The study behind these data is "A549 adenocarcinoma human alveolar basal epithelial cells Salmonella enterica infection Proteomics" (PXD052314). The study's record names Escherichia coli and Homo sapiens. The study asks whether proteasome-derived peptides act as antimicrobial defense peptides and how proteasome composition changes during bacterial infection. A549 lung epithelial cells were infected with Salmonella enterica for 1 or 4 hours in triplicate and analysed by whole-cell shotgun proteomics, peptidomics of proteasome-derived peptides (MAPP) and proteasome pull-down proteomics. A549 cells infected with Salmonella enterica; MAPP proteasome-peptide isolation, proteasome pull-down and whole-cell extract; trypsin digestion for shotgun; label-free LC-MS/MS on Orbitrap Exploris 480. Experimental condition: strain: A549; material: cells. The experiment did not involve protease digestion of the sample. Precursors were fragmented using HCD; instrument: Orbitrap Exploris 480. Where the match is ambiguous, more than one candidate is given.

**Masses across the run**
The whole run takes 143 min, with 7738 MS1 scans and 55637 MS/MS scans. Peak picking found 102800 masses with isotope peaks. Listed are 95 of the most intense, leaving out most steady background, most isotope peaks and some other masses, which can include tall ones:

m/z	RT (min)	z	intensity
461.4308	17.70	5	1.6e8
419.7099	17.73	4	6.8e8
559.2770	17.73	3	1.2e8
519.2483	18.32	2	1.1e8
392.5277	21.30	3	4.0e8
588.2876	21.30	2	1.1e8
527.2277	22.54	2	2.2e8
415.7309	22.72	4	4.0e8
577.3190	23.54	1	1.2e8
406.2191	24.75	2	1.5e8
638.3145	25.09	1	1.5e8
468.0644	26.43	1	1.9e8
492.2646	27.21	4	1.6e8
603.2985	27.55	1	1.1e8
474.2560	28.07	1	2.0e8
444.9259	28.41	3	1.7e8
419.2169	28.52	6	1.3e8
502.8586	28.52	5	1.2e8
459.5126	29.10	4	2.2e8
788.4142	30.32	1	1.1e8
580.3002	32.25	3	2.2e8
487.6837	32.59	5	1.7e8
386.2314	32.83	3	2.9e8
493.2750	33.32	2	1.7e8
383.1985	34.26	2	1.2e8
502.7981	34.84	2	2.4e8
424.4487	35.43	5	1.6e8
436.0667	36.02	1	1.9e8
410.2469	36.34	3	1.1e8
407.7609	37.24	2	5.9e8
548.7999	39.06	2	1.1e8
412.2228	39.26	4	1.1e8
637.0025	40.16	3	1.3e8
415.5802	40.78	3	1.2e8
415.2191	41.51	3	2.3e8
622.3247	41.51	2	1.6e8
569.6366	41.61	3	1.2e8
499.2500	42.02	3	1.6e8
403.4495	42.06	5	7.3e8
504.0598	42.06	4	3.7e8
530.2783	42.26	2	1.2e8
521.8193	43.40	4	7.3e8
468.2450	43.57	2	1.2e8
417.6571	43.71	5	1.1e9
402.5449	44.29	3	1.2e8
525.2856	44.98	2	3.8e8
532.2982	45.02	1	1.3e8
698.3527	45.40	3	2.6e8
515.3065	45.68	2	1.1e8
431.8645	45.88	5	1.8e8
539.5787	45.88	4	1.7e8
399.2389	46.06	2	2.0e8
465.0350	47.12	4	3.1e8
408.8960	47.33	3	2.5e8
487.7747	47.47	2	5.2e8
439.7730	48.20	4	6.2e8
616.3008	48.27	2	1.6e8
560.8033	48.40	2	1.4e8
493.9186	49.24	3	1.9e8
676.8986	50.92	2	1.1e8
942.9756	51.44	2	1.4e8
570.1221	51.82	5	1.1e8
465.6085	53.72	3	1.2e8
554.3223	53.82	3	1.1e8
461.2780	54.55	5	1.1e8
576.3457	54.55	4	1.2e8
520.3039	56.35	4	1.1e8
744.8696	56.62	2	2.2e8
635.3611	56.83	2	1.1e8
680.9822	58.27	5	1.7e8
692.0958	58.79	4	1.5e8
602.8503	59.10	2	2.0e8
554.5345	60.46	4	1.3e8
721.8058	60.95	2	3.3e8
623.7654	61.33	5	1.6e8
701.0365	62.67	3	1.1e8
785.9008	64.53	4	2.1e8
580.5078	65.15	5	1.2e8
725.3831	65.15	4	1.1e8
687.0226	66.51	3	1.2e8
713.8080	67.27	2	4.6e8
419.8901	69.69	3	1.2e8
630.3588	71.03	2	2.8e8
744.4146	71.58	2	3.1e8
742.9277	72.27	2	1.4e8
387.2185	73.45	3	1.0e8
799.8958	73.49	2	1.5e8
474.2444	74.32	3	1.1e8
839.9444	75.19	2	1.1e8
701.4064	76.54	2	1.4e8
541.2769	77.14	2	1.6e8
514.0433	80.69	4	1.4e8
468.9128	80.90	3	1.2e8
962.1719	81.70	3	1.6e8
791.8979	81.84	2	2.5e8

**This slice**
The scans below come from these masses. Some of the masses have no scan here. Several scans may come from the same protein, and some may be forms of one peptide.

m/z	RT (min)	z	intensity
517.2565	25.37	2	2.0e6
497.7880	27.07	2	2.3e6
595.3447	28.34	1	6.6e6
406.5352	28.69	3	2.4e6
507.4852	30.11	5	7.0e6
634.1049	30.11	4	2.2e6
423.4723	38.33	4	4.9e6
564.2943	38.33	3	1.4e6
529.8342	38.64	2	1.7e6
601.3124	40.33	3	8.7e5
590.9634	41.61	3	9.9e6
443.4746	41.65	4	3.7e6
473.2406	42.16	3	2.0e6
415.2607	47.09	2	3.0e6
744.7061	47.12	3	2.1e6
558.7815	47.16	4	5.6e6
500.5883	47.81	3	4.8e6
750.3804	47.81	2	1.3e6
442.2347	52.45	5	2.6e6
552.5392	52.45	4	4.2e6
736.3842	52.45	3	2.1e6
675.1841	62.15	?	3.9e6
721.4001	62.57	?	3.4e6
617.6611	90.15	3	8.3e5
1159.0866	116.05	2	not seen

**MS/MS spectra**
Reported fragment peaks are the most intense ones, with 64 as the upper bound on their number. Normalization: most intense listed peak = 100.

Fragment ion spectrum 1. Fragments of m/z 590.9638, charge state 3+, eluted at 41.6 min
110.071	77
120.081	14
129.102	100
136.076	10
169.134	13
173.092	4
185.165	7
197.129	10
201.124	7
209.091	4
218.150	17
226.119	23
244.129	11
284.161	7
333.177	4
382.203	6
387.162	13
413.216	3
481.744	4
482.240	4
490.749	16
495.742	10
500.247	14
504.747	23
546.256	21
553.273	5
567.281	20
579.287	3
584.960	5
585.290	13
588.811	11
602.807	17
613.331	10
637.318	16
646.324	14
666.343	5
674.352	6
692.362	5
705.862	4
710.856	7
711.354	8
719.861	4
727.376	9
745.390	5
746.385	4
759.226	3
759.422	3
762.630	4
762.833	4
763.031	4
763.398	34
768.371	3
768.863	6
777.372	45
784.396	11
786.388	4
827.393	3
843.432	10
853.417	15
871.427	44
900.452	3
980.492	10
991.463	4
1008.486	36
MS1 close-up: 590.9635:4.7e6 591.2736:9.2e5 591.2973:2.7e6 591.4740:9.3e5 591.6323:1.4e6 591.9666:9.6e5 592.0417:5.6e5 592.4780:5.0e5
Plausible peptides: {"RDDILNGSHPVSFDKA": "secure"}
Labelled peaks: H immonium at 110.071; F immonium at 120.081; internal-PV-CO at 169.134; internal-PV at 197.129; y2-NH3 at 201.124; y2 at 218.150; internal-DK at 244.129; internal-PVS at 284.161; y3 at 333.177; y7 2+ at 382.203; b3 at 387.162; b4-H2O at 482.240; b9-H2O 2+ at 495.742; b4 at 500.247; b9 2+ at 504.747; internal-PVSFD at 546.256; b10 2+ at 553.273; y5 at 567.281; parent-H2O 3+ at 584.960; parent-NH3 3+ at 585.290; b11 2+ at 602.807; b5 at 613.331; b12-H2O 2+ at 637.318; b12 2+ at 646.324; y6 at 666.343; internal-PVSFDK at 674.352; b13-H2O 2+ at 710.856; b13-H2O 2+ isotope at 711.354; b13 2+ at 719.861; b6 at 727.376; y7-H2O at 745.390; y7 at 763.398; b14-H2O 2+ at 768.371; b14-NH3 2+ at 768.863; b14 2+ at 777.372; b7 at 784.396; a8 at 843.432; b8-H2O at 853.417; b8 at 871.427; y8 at 900.452; a9 at 980.492; b9-NH3 at 991.463; b9 at 1008.486

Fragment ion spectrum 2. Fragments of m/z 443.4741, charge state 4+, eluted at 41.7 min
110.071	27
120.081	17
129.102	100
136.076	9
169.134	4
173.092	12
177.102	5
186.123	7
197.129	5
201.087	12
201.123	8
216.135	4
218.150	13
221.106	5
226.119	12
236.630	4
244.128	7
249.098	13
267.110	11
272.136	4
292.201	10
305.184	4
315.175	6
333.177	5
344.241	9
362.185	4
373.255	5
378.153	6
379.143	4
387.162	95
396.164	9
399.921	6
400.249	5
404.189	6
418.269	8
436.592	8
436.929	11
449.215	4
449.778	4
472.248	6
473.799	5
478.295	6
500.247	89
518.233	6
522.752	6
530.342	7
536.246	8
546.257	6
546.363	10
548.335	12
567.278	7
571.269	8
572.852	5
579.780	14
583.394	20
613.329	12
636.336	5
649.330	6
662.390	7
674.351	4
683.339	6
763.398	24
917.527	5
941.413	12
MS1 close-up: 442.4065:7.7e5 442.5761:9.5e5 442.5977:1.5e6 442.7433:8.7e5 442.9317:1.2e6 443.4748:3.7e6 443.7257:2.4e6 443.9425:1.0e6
Same neutral mass as scan 1, in a different charge state and at about the same time. Recurring here: that scan's b3, b4, b5, y2, y3, y5 and y7.
Plausible peptides: {"RDDILNGSHPVSFDKA": "secure"}
Labelled peaks: H immonium at 110.071; F immonium at 120.081; internal-PV-CO at 169.134; internal-PV at 197.129; y2-NH3 at 201.123; internal-DK-CO at 216.135; y2 at 218.150; internal-DK at 244.128; b2 at 272.136; y3 at 333.177; b3 at 387.162; internal-NGSH at 396.164; a4 at 472.248; b4 at 500.247; internal-PVSFD at 546.257; y5 at 567.278; y11-NH3 2+ at 571.269; y11 2+ at 579.780; b5 at 613.329; internal-PVSFDK at 674.351; y7 at 763.398

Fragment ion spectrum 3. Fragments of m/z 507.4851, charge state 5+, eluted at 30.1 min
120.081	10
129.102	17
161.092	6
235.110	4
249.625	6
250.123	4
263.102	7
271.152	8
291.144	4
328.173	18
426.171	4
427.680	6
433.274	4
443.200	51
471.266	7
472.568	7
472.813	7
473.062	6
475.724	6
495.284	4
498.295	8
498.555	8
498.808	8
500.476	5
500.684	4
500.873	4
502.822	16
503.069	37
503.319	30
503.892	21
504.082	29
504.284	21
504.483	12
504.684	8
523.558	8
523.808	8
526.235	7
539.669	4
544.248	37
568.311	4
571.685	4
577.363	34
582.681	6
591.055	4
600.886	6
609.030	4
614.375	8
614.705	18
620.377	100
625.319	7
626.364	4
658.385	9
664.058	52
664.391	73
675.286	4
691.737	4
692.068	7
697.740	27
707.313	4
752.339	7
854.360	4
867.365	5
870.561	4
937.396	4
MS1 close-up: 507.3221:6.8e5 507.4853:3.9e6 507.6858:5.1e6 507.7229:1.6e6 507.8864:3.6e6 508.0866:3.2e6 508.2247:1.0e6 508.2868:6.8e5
Plausible peptides: {"RNGDTMEYRKKQRPLKIRML": "probable"}
Labelled peaks: b2 at 271.152; b3 at 328.173; b4-NH3 at 426.171; b4 at 443.200; parent-NH3 5+ at 504.082; parent-NH3 5+ isotope at 504.284; parent-NH3 5+ 2nd isotope at 504.483; parent-NH3 5+ 3rd isotope at 504.684; b5-H2O at 526.235; b5 at 544.248; y13 3+ at 577.363; y14 3+ at 620.377; y15 3+ at 664.058; y15 3+ isotope at 664.391; b6 at 675.286; y16 3+ at 697.740; y7 at 870.561

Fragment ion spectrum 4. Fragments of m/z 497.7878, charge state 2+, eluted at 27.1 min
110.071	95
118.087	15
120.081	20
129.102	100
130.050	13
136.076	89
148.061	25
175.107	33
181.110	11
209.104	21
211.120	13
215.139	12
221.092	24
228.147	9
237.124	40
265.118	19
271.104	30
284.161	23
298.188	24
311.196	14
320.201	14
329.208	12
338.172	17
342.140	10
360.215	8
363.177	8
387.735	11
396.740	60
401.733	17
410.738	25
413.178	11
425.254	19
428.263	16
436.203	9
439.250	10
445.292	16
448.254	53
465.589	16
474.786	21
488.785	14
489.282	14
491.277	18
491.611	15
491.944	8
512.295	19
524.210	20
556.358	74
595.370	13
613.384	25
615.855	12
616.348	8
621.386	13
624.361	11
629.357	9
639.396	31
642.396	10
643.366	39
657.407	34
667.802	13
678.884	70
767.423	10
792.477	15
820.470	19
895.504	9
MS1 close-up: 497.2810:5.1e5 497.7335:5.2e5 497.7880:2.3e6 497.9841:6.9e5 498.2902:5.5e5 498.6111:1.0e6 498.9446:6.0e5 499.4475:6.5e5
Plausible peptides: {"ARSLKTYGV": "secure"}
Labelled peaks: y1 at 118.087; Y immonium at 136.076; y2 at 175.107; b2-NH3 at 211.120; b2 at 228.147; y5 2+ at 284.161; b6-H2O 2+ at 320.201; b6 2+ at 329.208; y3 at 338.172; b7-H2O 2+ at 401.733; b7 2+ at 410.738; b4 at 428.263; b8 2+ at 439.250; parent-H2O 2+ at 488.785; parent-H2O 2+ isotope at 489.282; b5 at 556.358; b6-H2O at 639.396; b6 at 657.407; a7 at 792.477; b7 at 820.470

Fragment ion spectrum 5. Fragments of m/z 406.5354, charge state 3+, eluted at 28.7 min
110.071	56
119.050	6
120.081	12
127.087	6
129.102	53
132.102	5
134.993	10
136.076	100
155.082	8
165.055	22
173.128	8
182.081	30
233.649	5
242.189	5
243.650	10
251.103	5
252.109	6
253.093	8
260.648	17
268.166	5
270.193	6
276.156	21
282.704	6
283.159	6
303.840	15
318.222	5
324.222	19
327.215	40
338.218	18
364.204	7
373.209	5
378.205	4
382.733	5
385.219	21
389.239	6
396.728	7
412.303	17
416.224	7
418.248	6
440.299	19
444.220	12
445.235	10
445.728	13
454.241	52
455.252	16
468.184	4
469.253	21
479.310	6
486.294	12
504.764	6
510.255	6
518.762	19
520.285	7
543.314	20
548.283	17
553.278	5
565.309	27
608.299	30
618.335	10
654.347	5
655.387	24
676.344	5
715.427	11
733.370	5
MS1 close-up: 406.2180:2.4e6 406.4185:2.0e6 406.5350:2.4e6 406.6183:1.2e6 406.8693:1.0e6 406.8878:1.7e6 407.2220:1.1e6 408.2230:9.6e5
Plausible peptides: {"RIGITNHDEY": "secure"}
Labelled peaks: H immonium at 110.071; b2-NH3 2+ at 127.087; Y immonium at 136.076; y1 at 182.081; internal-NH at 252.109; internal-HD at 253.093; b2 at 270.193; b3 at 327.215; b7 2+ at 396.728; a4 at 412.303; b4 at 440.299; b8-H2O 2+ at 445.235; b8-NH3 2+ at 445.728; b8 2+ at 454.241; internal-TNHD at 468.184; b9-NH3 2+ at 510.255; b9 2+ at 518.762; b6 at 655.387
Probably co-isolated: IRDYQGPLKE, charge 3, m/z 406.89; its peaks: y2 at 276.156; b3 at 385.219; y3 at 389.239; y4 at 486.294; y5 at 543.314; b4 at 548.283; b5 at 676.344

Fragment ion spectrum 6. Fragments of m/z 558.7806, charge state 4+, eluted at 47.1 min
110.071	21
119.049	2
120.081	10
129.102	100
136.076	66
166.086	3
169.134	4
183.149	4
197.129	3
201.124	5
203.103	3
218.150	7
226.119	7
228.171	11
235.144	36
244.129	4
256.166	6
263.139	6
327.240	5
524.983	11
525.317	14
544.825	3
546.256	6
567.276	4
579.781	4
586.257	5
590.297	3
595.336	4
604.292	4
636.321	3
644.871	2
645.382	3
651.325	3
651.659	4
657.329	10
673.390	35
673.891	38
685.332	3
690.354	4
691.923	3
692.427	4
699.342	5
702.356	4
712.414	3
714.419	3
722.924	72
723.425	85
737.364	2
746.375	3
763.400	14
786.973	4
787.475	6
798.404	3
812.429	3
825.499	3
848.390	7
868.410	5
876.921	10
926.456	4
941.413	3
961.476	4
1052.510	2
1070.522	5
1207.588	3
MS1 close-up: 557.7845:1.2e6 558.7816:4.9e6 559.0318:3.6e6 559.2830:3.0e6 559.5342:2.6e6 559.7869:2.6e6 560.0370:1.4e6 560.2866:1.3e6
Against scan 1, the neutral mass is about 461.22 Da heavier. The peaks in common include that scan's y2, y5 and y7. Shifted by that mass: that scan's b3 to 848.390 (b7 here), b4 to 961.476 (b8 here).
Plausible peptides: {"YVQARDDILNGSHPVSFDKA": "probable"}
Labelled peaks: H immonium at 110.071; F immonium at 120.081; Y immonium at 136.076; y2-NH3 at 201.124; y2 at 218.150; a2 at 235.144; b2 at 263.139; internal-PVSFD at 546.256; y5 at 567.276; y11 2+ at 579.781; y12 2+ at 636.321; y18 3+ at 657.329; y19 3+ at 690.354; y7-NH3 at 746.375; y7 at 763.400; b7 at 848.390; b8 at 961.476

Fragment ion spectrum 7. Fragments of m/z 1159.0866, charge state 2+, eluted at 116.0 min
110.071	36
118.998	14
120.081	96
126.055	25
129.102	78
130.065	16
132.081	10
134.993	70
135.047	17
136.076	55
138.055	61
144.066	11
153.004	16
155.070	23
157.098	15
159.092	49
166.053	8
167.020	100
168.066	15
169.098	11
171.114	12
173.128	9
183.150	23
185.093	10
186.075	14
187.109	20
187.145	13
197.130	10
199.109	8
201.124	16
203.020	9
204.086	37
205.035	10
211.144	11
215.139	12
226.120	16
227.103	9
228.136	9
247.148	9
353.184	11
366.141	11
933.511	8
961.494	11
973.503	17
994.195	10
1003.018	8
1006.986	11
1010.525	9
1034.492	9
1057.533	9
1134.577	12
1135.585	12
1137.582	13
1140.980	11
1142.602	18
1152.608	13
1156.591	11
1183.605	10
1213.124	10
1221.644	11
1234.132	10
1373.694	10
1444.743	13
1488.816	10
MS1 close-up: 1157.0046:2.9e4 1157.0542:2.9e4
Plausible peptides: none found

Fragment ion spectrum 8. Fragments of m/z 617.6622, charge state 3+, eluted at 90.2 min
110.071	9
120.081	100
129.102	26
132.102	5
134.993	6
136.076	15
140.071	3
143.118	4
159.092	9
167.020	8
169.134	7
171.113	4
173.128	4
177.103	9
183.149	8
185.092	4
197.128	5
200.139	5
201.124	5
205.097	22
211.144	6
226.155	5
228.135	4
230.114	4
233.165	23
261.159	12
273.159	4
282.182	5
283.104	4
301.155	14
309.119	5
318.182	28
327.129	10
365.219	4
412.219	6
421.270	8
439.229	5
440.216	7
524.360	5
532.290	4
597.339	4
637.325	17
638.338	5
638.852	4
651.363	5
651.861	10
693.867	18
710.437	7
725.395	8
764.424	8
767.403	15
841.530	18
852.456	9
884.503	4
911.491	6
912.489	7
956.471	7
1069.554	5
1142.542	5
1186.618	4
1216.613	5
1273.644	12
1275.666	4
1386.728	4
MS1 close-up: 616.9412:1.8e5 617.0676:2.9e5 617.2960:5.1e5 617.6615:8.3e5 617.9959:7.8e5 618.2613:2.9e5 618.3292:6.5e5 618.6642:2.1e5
Plausible peptides: {"FGLFLSDDDPKKGIWL": "secure"}
Labelled peaks: F immonium at 120.081; y1 at 132.102; internal-GL-CO at 143.118; W immonium at 159.092; internal-GL at 171.113; internal-LS-CO at 173.128; a2 at 177.103; internal-LS at 201.124; b2 at 205.097; internal-PK at 226.155; internal-LF-CO at 233.165; internal-LF at 261.159; b3 at 318.182; y7 2+ at 421.270; internal-PKKGI at 524.360; y11 2+ at 637.325; y12 2+ at 693.867; internal-PKKGIW at 710.437; b14 2+ at 767.403; y7 at 841.530; y15 2+ at 852.456; y10 at 1186.618; y11 at 1273.644; y12 at 1386.728

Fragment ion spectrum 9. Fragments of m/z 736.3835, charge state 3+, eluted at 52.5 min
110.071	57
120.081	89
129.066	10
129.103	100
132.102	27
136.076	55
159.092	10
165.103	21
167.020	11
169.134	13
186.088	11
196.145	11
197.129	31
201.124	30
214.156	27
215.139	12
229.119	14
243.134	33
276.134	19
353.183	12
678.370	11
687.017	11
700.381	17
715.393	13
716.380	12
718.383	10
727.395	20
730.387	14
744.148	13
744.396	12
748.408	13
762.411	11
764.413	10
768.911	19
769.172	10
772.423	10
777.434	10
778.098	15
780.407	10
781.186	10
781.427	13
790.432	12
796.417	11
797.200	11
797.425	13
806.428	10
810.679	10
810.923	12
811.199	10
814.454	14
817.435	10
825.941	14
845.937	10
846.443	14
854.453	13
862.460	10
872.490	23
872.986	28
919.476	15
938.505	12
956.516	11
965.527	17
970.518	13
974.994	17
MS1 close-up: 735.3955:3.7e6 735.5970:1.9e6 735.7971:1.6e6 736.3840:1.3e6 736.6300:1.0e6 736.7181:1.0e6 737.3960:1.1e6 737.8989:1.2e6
Plausible peptides: {"QIQFGPHNEQKHKAGFLDL": "probable"}
Labelled peaks: H immonium at 110.071; F immonium at 120.081; y1 at 132.102; a2 at 214.156; y2-H2O at 229.119; internal-AGF at 276.134; b3-NH3 at 353.183; y12 2+ at 700.381; parent-H2O 3+ at 730.387; y13 2+ at 768.911; y14 2+ at 817.435; y15 2+ at 845.937; y15 2+ isotope at 846.443; y16 2+ at 919.476; y17-NH3 2+ at 974.994

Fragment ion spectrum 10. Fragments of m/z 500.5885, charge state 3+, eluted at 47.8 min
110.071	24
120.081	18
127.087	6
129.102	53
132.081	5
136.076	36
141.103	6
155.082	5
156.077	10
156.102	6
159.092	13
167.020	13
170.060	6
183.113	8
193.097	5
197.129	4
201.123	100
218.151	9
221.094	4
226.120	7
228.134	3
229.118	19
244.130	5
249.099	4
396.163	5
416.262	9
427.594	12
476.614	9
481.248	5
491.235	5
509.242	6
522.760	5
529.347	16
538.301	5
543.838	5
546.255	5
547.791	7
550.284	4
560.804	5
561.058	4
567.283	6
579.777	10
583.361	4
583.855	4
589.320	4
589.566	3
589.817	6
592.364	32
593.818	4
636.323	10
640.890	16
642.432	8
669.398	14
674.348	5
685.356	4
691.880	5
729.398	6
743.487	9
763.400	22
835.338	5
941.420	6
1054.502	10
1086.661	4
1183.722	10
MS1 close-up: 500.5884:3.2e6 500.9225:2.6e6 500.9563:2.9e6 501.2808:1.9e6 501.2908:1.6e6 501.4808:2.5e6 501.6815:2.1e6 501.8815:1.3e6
Against scan 2, this peptide measures about 271.12 Da lighter. The peaks in common include that scan's y2, y5, y7 and y11 2+. Moved by the same mass: scan 2's b4 to 229.118 (b2 here).
Plausible peptides: {"DILNGSHPVSFDKA": "probable"}
Labelled peaks: H immonium at 110.071; F immonium at 120.081; a2 at 201.123; y2 at 218.151; b2 at 229.118; internal-NGSH at 396.163; y10 2+ at 522.760; internal-PVSFD at 546.255; y5 at 567.283; y11 2+ at 579.777; y12 2+ at 636.323; internal-PVSFDK at 674.348; y7 at 763.400

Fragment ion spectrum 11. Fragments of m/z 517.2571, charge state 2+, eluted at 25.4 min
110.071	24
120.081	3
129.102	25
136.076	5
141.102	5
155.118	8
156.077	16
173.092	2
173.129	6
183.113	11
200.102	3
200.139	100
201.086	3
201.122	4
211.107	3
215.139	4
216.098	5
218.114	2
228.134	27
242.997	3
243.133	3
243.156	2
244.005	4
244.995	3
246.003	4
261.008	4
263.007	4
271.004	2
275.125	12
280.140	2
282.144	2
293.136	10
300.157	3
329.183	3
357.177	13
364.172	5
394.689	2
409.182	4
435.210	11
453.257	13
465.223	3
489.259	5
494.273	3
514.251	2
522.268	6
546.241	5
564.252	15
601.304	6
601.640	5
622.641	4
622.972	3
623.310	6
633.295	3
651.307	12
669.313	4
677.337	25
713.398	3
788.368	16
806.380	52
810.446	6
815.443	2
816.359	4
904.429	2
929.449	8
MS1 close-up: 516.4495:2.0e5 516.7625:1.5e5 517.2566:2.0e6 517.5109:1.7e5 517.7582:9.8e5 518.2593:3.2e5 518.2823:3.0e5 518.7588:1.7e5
Plausible peptides: {"NIELEAAHH": "secure"}
Labelled peaks: H immonium at 110.071; y1 at 156.077; internal-EA-CO at 173.092; a2 at 200.139; internal-EA at 201.086; b2-NH3 at 211.107; internal-IE-CO at 215.139; b2 at 228.134; internal-IE at 243.133; y2-H2O at 275.125; internal-AAH at 280.140; y2 at 293.136; a3 at 329.183; b3 at 357.177; y3 at 364.172; y7-H2O 2+ at 394.689; internal-EAAH at 409.182; y4 at 435.210; y5-H2O at 546.241; y5 at 564.252; y6 at 677.337; y7-H2O at 788.368; y7 at 806.380

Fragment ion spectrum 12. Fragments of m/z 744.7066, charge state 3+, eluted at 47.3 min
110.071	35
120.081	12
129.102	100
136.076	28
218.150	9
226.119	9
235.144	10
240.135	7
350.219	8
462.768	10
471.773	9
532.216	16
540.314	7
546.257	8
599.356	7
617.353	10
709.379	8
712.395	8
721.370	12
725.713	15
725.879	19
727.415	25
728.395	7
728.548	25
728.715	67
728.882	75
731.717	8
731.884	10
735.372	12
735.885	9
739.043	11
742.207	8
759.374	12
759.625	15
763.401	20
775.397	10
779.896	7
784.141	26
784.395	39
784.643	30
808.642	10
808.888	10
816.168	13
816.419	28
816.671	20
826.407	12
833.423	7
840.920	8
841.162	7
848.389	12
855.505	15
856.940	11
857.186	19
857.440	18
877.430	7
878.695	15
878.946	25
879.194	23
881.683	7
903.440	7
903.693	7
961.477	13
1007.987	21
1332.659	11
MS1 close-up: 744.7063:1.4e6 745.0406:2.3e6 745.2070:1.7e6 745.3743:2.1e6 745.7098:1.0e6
Same neutral mass as scan 6, in a different charge state and at about the same time. Shared peaks include that scan's b7, b8, y2 and y7.
Plausible peptides: {"YVQARDDILNGSHPVSFDKA": "probable"}
Labelled peaks: H immonium at 110.071; F immonium at 120.081; Y immonium at 136.076; y2 at 218.150; a2 at 235.144; y7 at 763.401; b15 2+ at 833.423; b7 at 848.389; y16-NH3 2+ at 877.430; b8 at 961.477; b18 2+ at 1007.987; b12 at 1332.659

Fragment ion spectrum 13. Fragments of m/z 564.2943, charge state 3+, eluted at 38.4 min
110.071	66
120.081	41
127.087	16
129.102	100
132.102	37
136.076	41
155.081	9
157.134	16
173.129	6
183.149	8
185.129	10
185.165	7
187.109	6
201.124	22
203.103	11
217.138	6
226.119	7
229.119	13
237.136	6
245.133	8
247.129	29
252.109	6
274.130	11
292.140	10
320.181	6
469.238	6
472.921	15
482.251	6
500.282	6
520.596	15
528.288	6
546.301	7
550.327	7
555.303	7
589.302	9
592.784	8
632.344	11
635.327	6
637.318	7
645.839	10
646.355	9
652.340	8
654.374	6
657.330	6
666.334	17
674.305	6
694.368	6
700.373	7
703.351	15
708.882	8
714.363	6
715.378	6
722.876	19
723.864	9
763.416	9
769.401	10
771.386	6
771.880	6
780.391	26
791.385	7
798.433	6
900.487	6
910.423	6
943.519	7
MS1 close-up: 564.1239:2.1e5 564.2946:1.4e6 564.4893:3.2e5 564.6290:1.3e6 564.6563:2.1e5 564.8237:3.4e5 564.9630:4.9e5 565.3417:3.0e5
Plausible peptides: {"GPHNEQKHKAGFLDL": "probable"}
Labelled peaks: H immonium at 110.071; F immonium at 120.081; a2 at 127.087; y1 at 132.102; b2 at 155.081; y2-H2O at 229.119; y2 at 247.129; internal-HN at 252.109; b3-H2O at 274.130; b3 at 292.140; y5-H2O at 546.301; b12-H2O 2+ at 657.330; b12 2+ at 666.334; y12 2+ at 700.373; b13-NH3 2+ at 714.363; b13 2+ at 722.876; b14-H2O 2+ at 771.386; b14-NH3 2+ at 771.880; b14 2+ at 780.391; b7 at 791.385; y8 at 900.487; b8-H2O at 910.423

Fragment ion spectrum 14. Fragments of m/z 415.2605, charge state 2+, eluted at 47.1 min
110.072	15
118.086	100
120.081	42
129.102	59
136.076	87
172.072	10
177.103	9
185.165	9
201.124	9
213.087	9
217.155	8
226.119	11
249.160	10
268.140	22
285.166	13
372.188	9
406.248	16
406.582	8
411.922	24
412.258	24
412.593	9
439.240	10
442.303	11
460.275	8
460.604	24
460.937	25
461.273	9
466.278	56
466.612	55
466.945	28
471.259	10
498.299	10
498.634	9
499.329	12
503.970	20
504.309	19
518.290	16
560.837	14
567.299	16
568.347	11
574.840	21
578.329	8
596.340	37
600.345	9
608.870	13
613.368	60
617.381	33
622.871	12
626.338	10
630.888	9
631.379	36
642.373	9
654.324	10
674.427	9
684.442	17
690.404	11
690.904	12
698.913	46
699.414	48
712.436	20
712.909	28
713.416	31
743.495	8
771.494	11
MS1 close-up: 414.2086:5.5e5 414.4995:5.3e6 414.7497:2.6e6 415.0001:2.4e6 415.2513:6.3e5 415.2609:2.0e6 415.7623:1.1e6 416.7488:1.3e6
Plausible peptides: {"KISIGNVV": "secure"}
Labelled peaks: y1 at 118.086; y2 at 217.155; b4 at 442.303; b5 at 499.329; b6-NH3 at 596.340; b6 at 613.368; a7 at 684.442; b7 at 712.436

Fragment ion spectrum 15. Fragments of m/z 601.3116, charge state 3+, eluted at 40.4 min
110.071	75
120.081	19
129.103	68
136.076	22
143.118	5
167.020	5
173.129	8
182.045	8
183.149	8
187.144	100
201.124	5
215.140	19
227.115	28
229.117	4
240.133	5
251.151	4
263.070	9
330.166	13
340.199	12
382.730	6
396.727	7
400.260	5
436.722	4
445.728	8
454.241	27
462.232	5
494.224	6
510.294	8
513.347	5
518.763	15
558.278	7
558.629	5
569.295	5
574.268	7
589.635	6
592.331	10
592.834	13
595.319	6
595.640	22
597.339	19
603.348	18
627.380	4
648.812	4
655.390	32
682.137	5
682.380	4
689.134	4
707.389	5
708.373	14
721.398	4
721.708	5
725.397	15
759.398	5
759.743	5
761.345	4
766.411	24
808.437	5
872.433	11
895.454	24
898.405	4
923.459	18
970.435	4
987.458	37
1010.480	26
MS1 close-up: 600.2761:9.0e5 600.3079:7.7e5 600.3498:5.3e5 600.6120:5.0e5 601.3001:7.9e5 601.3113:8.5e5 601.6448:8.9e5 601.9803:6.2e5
Against scan 5, this peptide measures about 584.33 Da heavier. Recurring here: scan 5's b6, b7 2+, b8 2+ and b9 2+. Shifted by that mass: that scan's y1 to 766.411 (y6 here).
Plausible peptides: {"RIGITNHDEYSLVRE": "probable"}
Labelled peaks: H immonium at 110.071; Y immonium at 136.076; b7 2+ at 396.727; b8-NH3 2+ at 445.728; b8 2+ at 454.241; b9 2+ at 518.763; y9 2+ at 574.268; parent-NH3 3+ at 595.640; y5 at 603.348; b6 at 655.390; y6 at 766.411; y7 at 895.454; y8 at 1010.480

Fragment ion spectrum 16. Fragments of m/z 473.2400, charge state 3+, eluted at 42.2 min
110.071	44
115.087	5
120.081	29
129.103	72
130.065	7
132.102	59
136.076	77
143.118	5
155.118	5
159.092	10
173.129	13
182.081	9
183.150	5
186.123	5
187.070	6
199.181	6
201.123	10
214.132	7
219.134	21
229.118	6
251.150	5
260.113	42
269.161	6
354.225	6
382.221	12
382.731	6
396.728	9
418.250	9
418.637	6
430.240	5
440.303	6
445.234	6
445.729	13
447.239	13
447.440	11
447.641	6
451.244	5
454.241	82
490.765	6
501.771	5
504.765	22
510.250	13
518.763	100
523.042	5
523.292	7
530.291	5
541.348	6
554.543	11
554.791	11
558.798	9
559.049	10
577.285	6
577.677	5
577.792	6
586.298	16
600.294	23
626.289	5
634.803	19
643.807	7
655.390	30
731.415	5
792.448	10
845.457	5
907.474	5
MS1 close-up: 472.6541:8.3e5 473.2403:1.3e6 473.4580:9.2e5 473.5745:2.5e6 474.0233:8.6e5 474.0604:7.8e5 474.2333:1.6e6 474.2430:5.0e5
Against scan 5, the neutral mass is about 200.11 Da heavier. The peaks in common include that scan's b4, b6, b7 2+, b8 2+ and b9 2+.
Plausible peptides: {"RIGITNHDEYSL": "secure"}
Labelled peaks: H immonium at 110.071; y1 at 132.102; Y immonium at 136.076; y2-H2O at 201.123; y2 at 219.134; b7 2+ at 396.728; b4 at 440.303; b8-H2O 2+ at 445.234; b8-NH3 2+ at 445.729; b8 2+ at 454.241; b9-NH3 2+ at 510.250; b9 2+ at 518.763; b5 at 541.348; b10 2+ at 600.294; b11-H2O 2+ at 634.803; b11 2+ at 643.807; b6 at 655.390; b7 at 792.448; b8 at 907.474

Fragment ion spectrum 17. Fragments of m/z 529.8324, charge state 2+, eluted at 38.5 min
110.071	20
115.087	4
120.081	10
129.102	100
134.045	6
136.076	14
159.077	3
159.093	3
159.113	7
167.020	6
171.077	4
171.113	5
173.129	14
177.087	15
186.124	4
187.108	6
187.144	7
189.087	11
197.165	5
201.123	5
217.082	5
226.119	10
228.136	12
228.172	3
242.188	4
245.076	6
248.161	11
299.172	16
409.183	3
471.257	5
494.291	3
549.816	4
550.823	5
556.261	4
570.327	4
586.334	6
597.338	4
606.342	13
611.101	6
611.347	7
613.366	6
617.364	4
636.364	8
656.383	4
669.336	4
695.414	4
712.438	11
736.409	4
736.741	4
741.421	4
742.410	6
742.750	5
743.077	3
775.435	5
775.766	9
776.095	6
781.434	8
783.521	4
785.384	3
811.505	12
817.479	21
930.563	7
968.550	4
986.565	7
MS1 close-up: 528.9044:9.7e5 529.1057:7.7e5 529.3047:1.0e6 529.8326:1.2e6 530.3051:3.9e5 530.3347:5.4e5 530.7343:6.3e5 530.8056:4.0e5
Plausible peptides: {"KISIGNVVKT": "secure"}
Labelled peaks: b2 at 242.188; y2 at 248.161; b6 at 613.366; y6 at 617.364; b7-NH3 at 695.414; b7 at 712.438; b8 at 811.505; y8 at 817.479; y9 at 930.563

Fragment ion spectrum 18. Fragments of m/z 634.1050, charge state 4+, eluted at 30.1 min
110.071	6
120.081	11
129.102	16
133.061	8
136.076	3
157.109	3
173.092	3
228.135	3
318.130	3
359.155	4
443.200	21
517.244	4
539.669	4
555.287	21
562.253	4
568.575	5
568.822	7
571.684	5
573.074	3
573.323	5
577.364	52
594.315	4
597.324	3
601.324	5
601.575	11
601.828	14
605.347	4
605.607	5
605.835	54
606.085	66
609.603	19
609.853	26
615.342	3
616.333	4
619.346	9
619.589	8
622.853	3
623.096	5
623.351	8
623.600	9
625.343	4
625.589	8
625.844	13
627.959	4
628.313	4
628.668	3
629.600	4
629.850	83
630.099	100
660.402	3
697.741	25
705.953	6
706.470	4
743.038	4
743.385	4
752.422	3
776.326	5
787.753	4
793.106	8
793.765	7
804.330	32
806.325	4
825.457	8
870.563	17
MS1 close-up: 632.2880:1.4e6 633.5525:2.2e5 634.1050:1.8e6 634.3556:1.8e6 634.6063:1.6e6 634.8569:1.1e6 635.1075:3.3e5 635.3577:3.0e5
Same neutral mass as scan 3, at another charge and at about the same time. The peaks in common include that scan's b4, y7, y13 3+ and y16 3+.
Plausible peptides: {"RNGDTMEYRKKQRPLKIRML": "probable"}
Labelled peaks: Y immonium at 136.076; b4 at 443.200; b13 3+ at 555.287; b9 2+ at 562.253; y13 3+ at 577.364; parent-H2O 4+ at 629.600; parent-NH3 4+ at 629.850; parent-NH3 4+ isotope at 630.099; y16 3+ at 697.741; y11 2+ at 705.953; y19 3+ at 793.106; b7 at 804.330; y7 at 870.563

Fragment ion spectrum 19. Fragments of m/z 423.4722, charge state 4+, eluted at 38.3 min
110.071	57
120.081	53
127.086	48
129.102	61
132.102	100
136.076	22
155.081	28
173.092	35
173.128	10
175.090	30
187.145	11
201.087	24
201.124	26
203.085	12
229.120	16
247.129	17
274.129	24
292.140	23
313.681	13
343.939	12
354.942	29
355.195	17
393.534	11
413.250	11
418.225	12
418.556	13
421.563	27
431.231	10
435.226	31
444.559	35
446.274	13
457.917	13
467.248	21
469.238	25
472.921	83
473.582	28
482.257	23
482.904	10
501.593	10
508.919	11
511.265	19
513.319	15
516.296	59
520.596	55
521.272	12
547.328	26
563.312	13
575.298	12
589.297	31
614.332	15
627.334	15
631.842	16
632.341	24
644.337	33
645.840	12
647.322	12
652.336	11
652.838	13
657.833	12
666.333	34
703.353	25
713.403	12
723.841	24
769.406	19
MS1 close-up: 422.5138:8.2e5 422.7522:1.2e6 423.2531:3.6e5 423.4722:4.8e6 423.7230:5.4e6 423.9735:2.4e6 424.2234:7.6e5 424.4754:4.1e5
Same neutral mass as scan 13, in a different charge state and at about the same time. Shared peaks include scan 13's b2, b3, b12 2+, y1 and y2.
Plausible peptides: {"GPHNEQKHKAGFLDL": "probable"}
Labelled peaks: H immonium at 110.071; F immonium at 120.081; a2 at 127.086; y1 at 132.102; b2 at 155.081; y2-H2O at 229.120; y2 at 247.129; b3-H2O at 274.129; b3 at 292.140; b12 3+ at 444.559; y12 3+ at 467.248; b13 3+ at 482.257; b14 3+ at 520.596; b12 2+ at 666.333

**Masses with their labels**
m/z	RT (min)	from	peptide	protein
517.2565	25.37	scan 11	NIELEAAHH	NAMPT
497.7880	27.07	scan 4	ARSLKTYGV	TLN1
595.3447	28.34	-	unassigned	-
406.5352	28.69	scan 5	RIGITNHDEY	TLN1
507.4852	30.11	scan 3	RNGDTMEYRKKQRPLKIRML	TLN1
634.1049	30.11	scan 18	RNGDTMEYRKKQRPLKIRML	TLN1
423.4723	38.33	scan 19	GPHNEQKHKAGFLDL	TLN1
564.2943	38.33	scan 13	GPHNEQKHKAGFLDL	TLN1
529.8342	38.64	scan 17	KISIGNVVKT	TLN1
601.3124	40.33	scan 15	RIGITNHDEYSLVRE	TLN1
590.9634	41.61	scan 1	RDDILNGSHPVSFDKA	TLN1
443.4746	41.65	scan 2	RDDILNGSHPVSFDKA	TLN1
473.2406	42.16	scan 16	RIGITNHDEYSL	TLN1
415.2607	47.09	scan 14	KISIGNVV	TLN1
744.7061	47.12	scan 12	YVQARDDILNGSHPVSFDKA	TLN1
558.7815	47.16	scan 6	YVQARDDILNGSHPVSFDKA	TLN1
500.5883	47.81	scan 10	DILNGSHPVSFDKA	TLN1
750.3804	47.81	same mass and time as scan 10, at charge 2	DILNGSHPVSFDKA	TLN1
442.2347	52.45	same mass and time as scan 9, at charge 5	QIQFGPHNEQKHKAGFLDL	TLN1
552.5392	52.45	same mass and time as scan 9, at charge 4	QIQFGPHNEQKHKAGFLDL	TLN1
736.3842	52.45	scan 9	QIQFGPHNEQKHKAGFLDL	TLN1
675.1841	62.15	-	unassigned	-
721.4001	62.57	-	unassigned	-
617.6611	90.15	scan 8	FGLFLSDDDPKKGIWL	TLN1
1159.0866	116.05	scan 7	unassigned	-

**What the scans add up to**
- Scans 1, 2, 3, 4, 5, 6, 8, 9, 10, 12, 13, 14, 15, 16, 17, 18 and 19: 13 peptides of Talin-1 (TLN1, Q9Y490). These scans cover residues 7-16, 47-62, 74-93, 118-132, 216-235, 244-262 and 302-310 of its 2541 residues.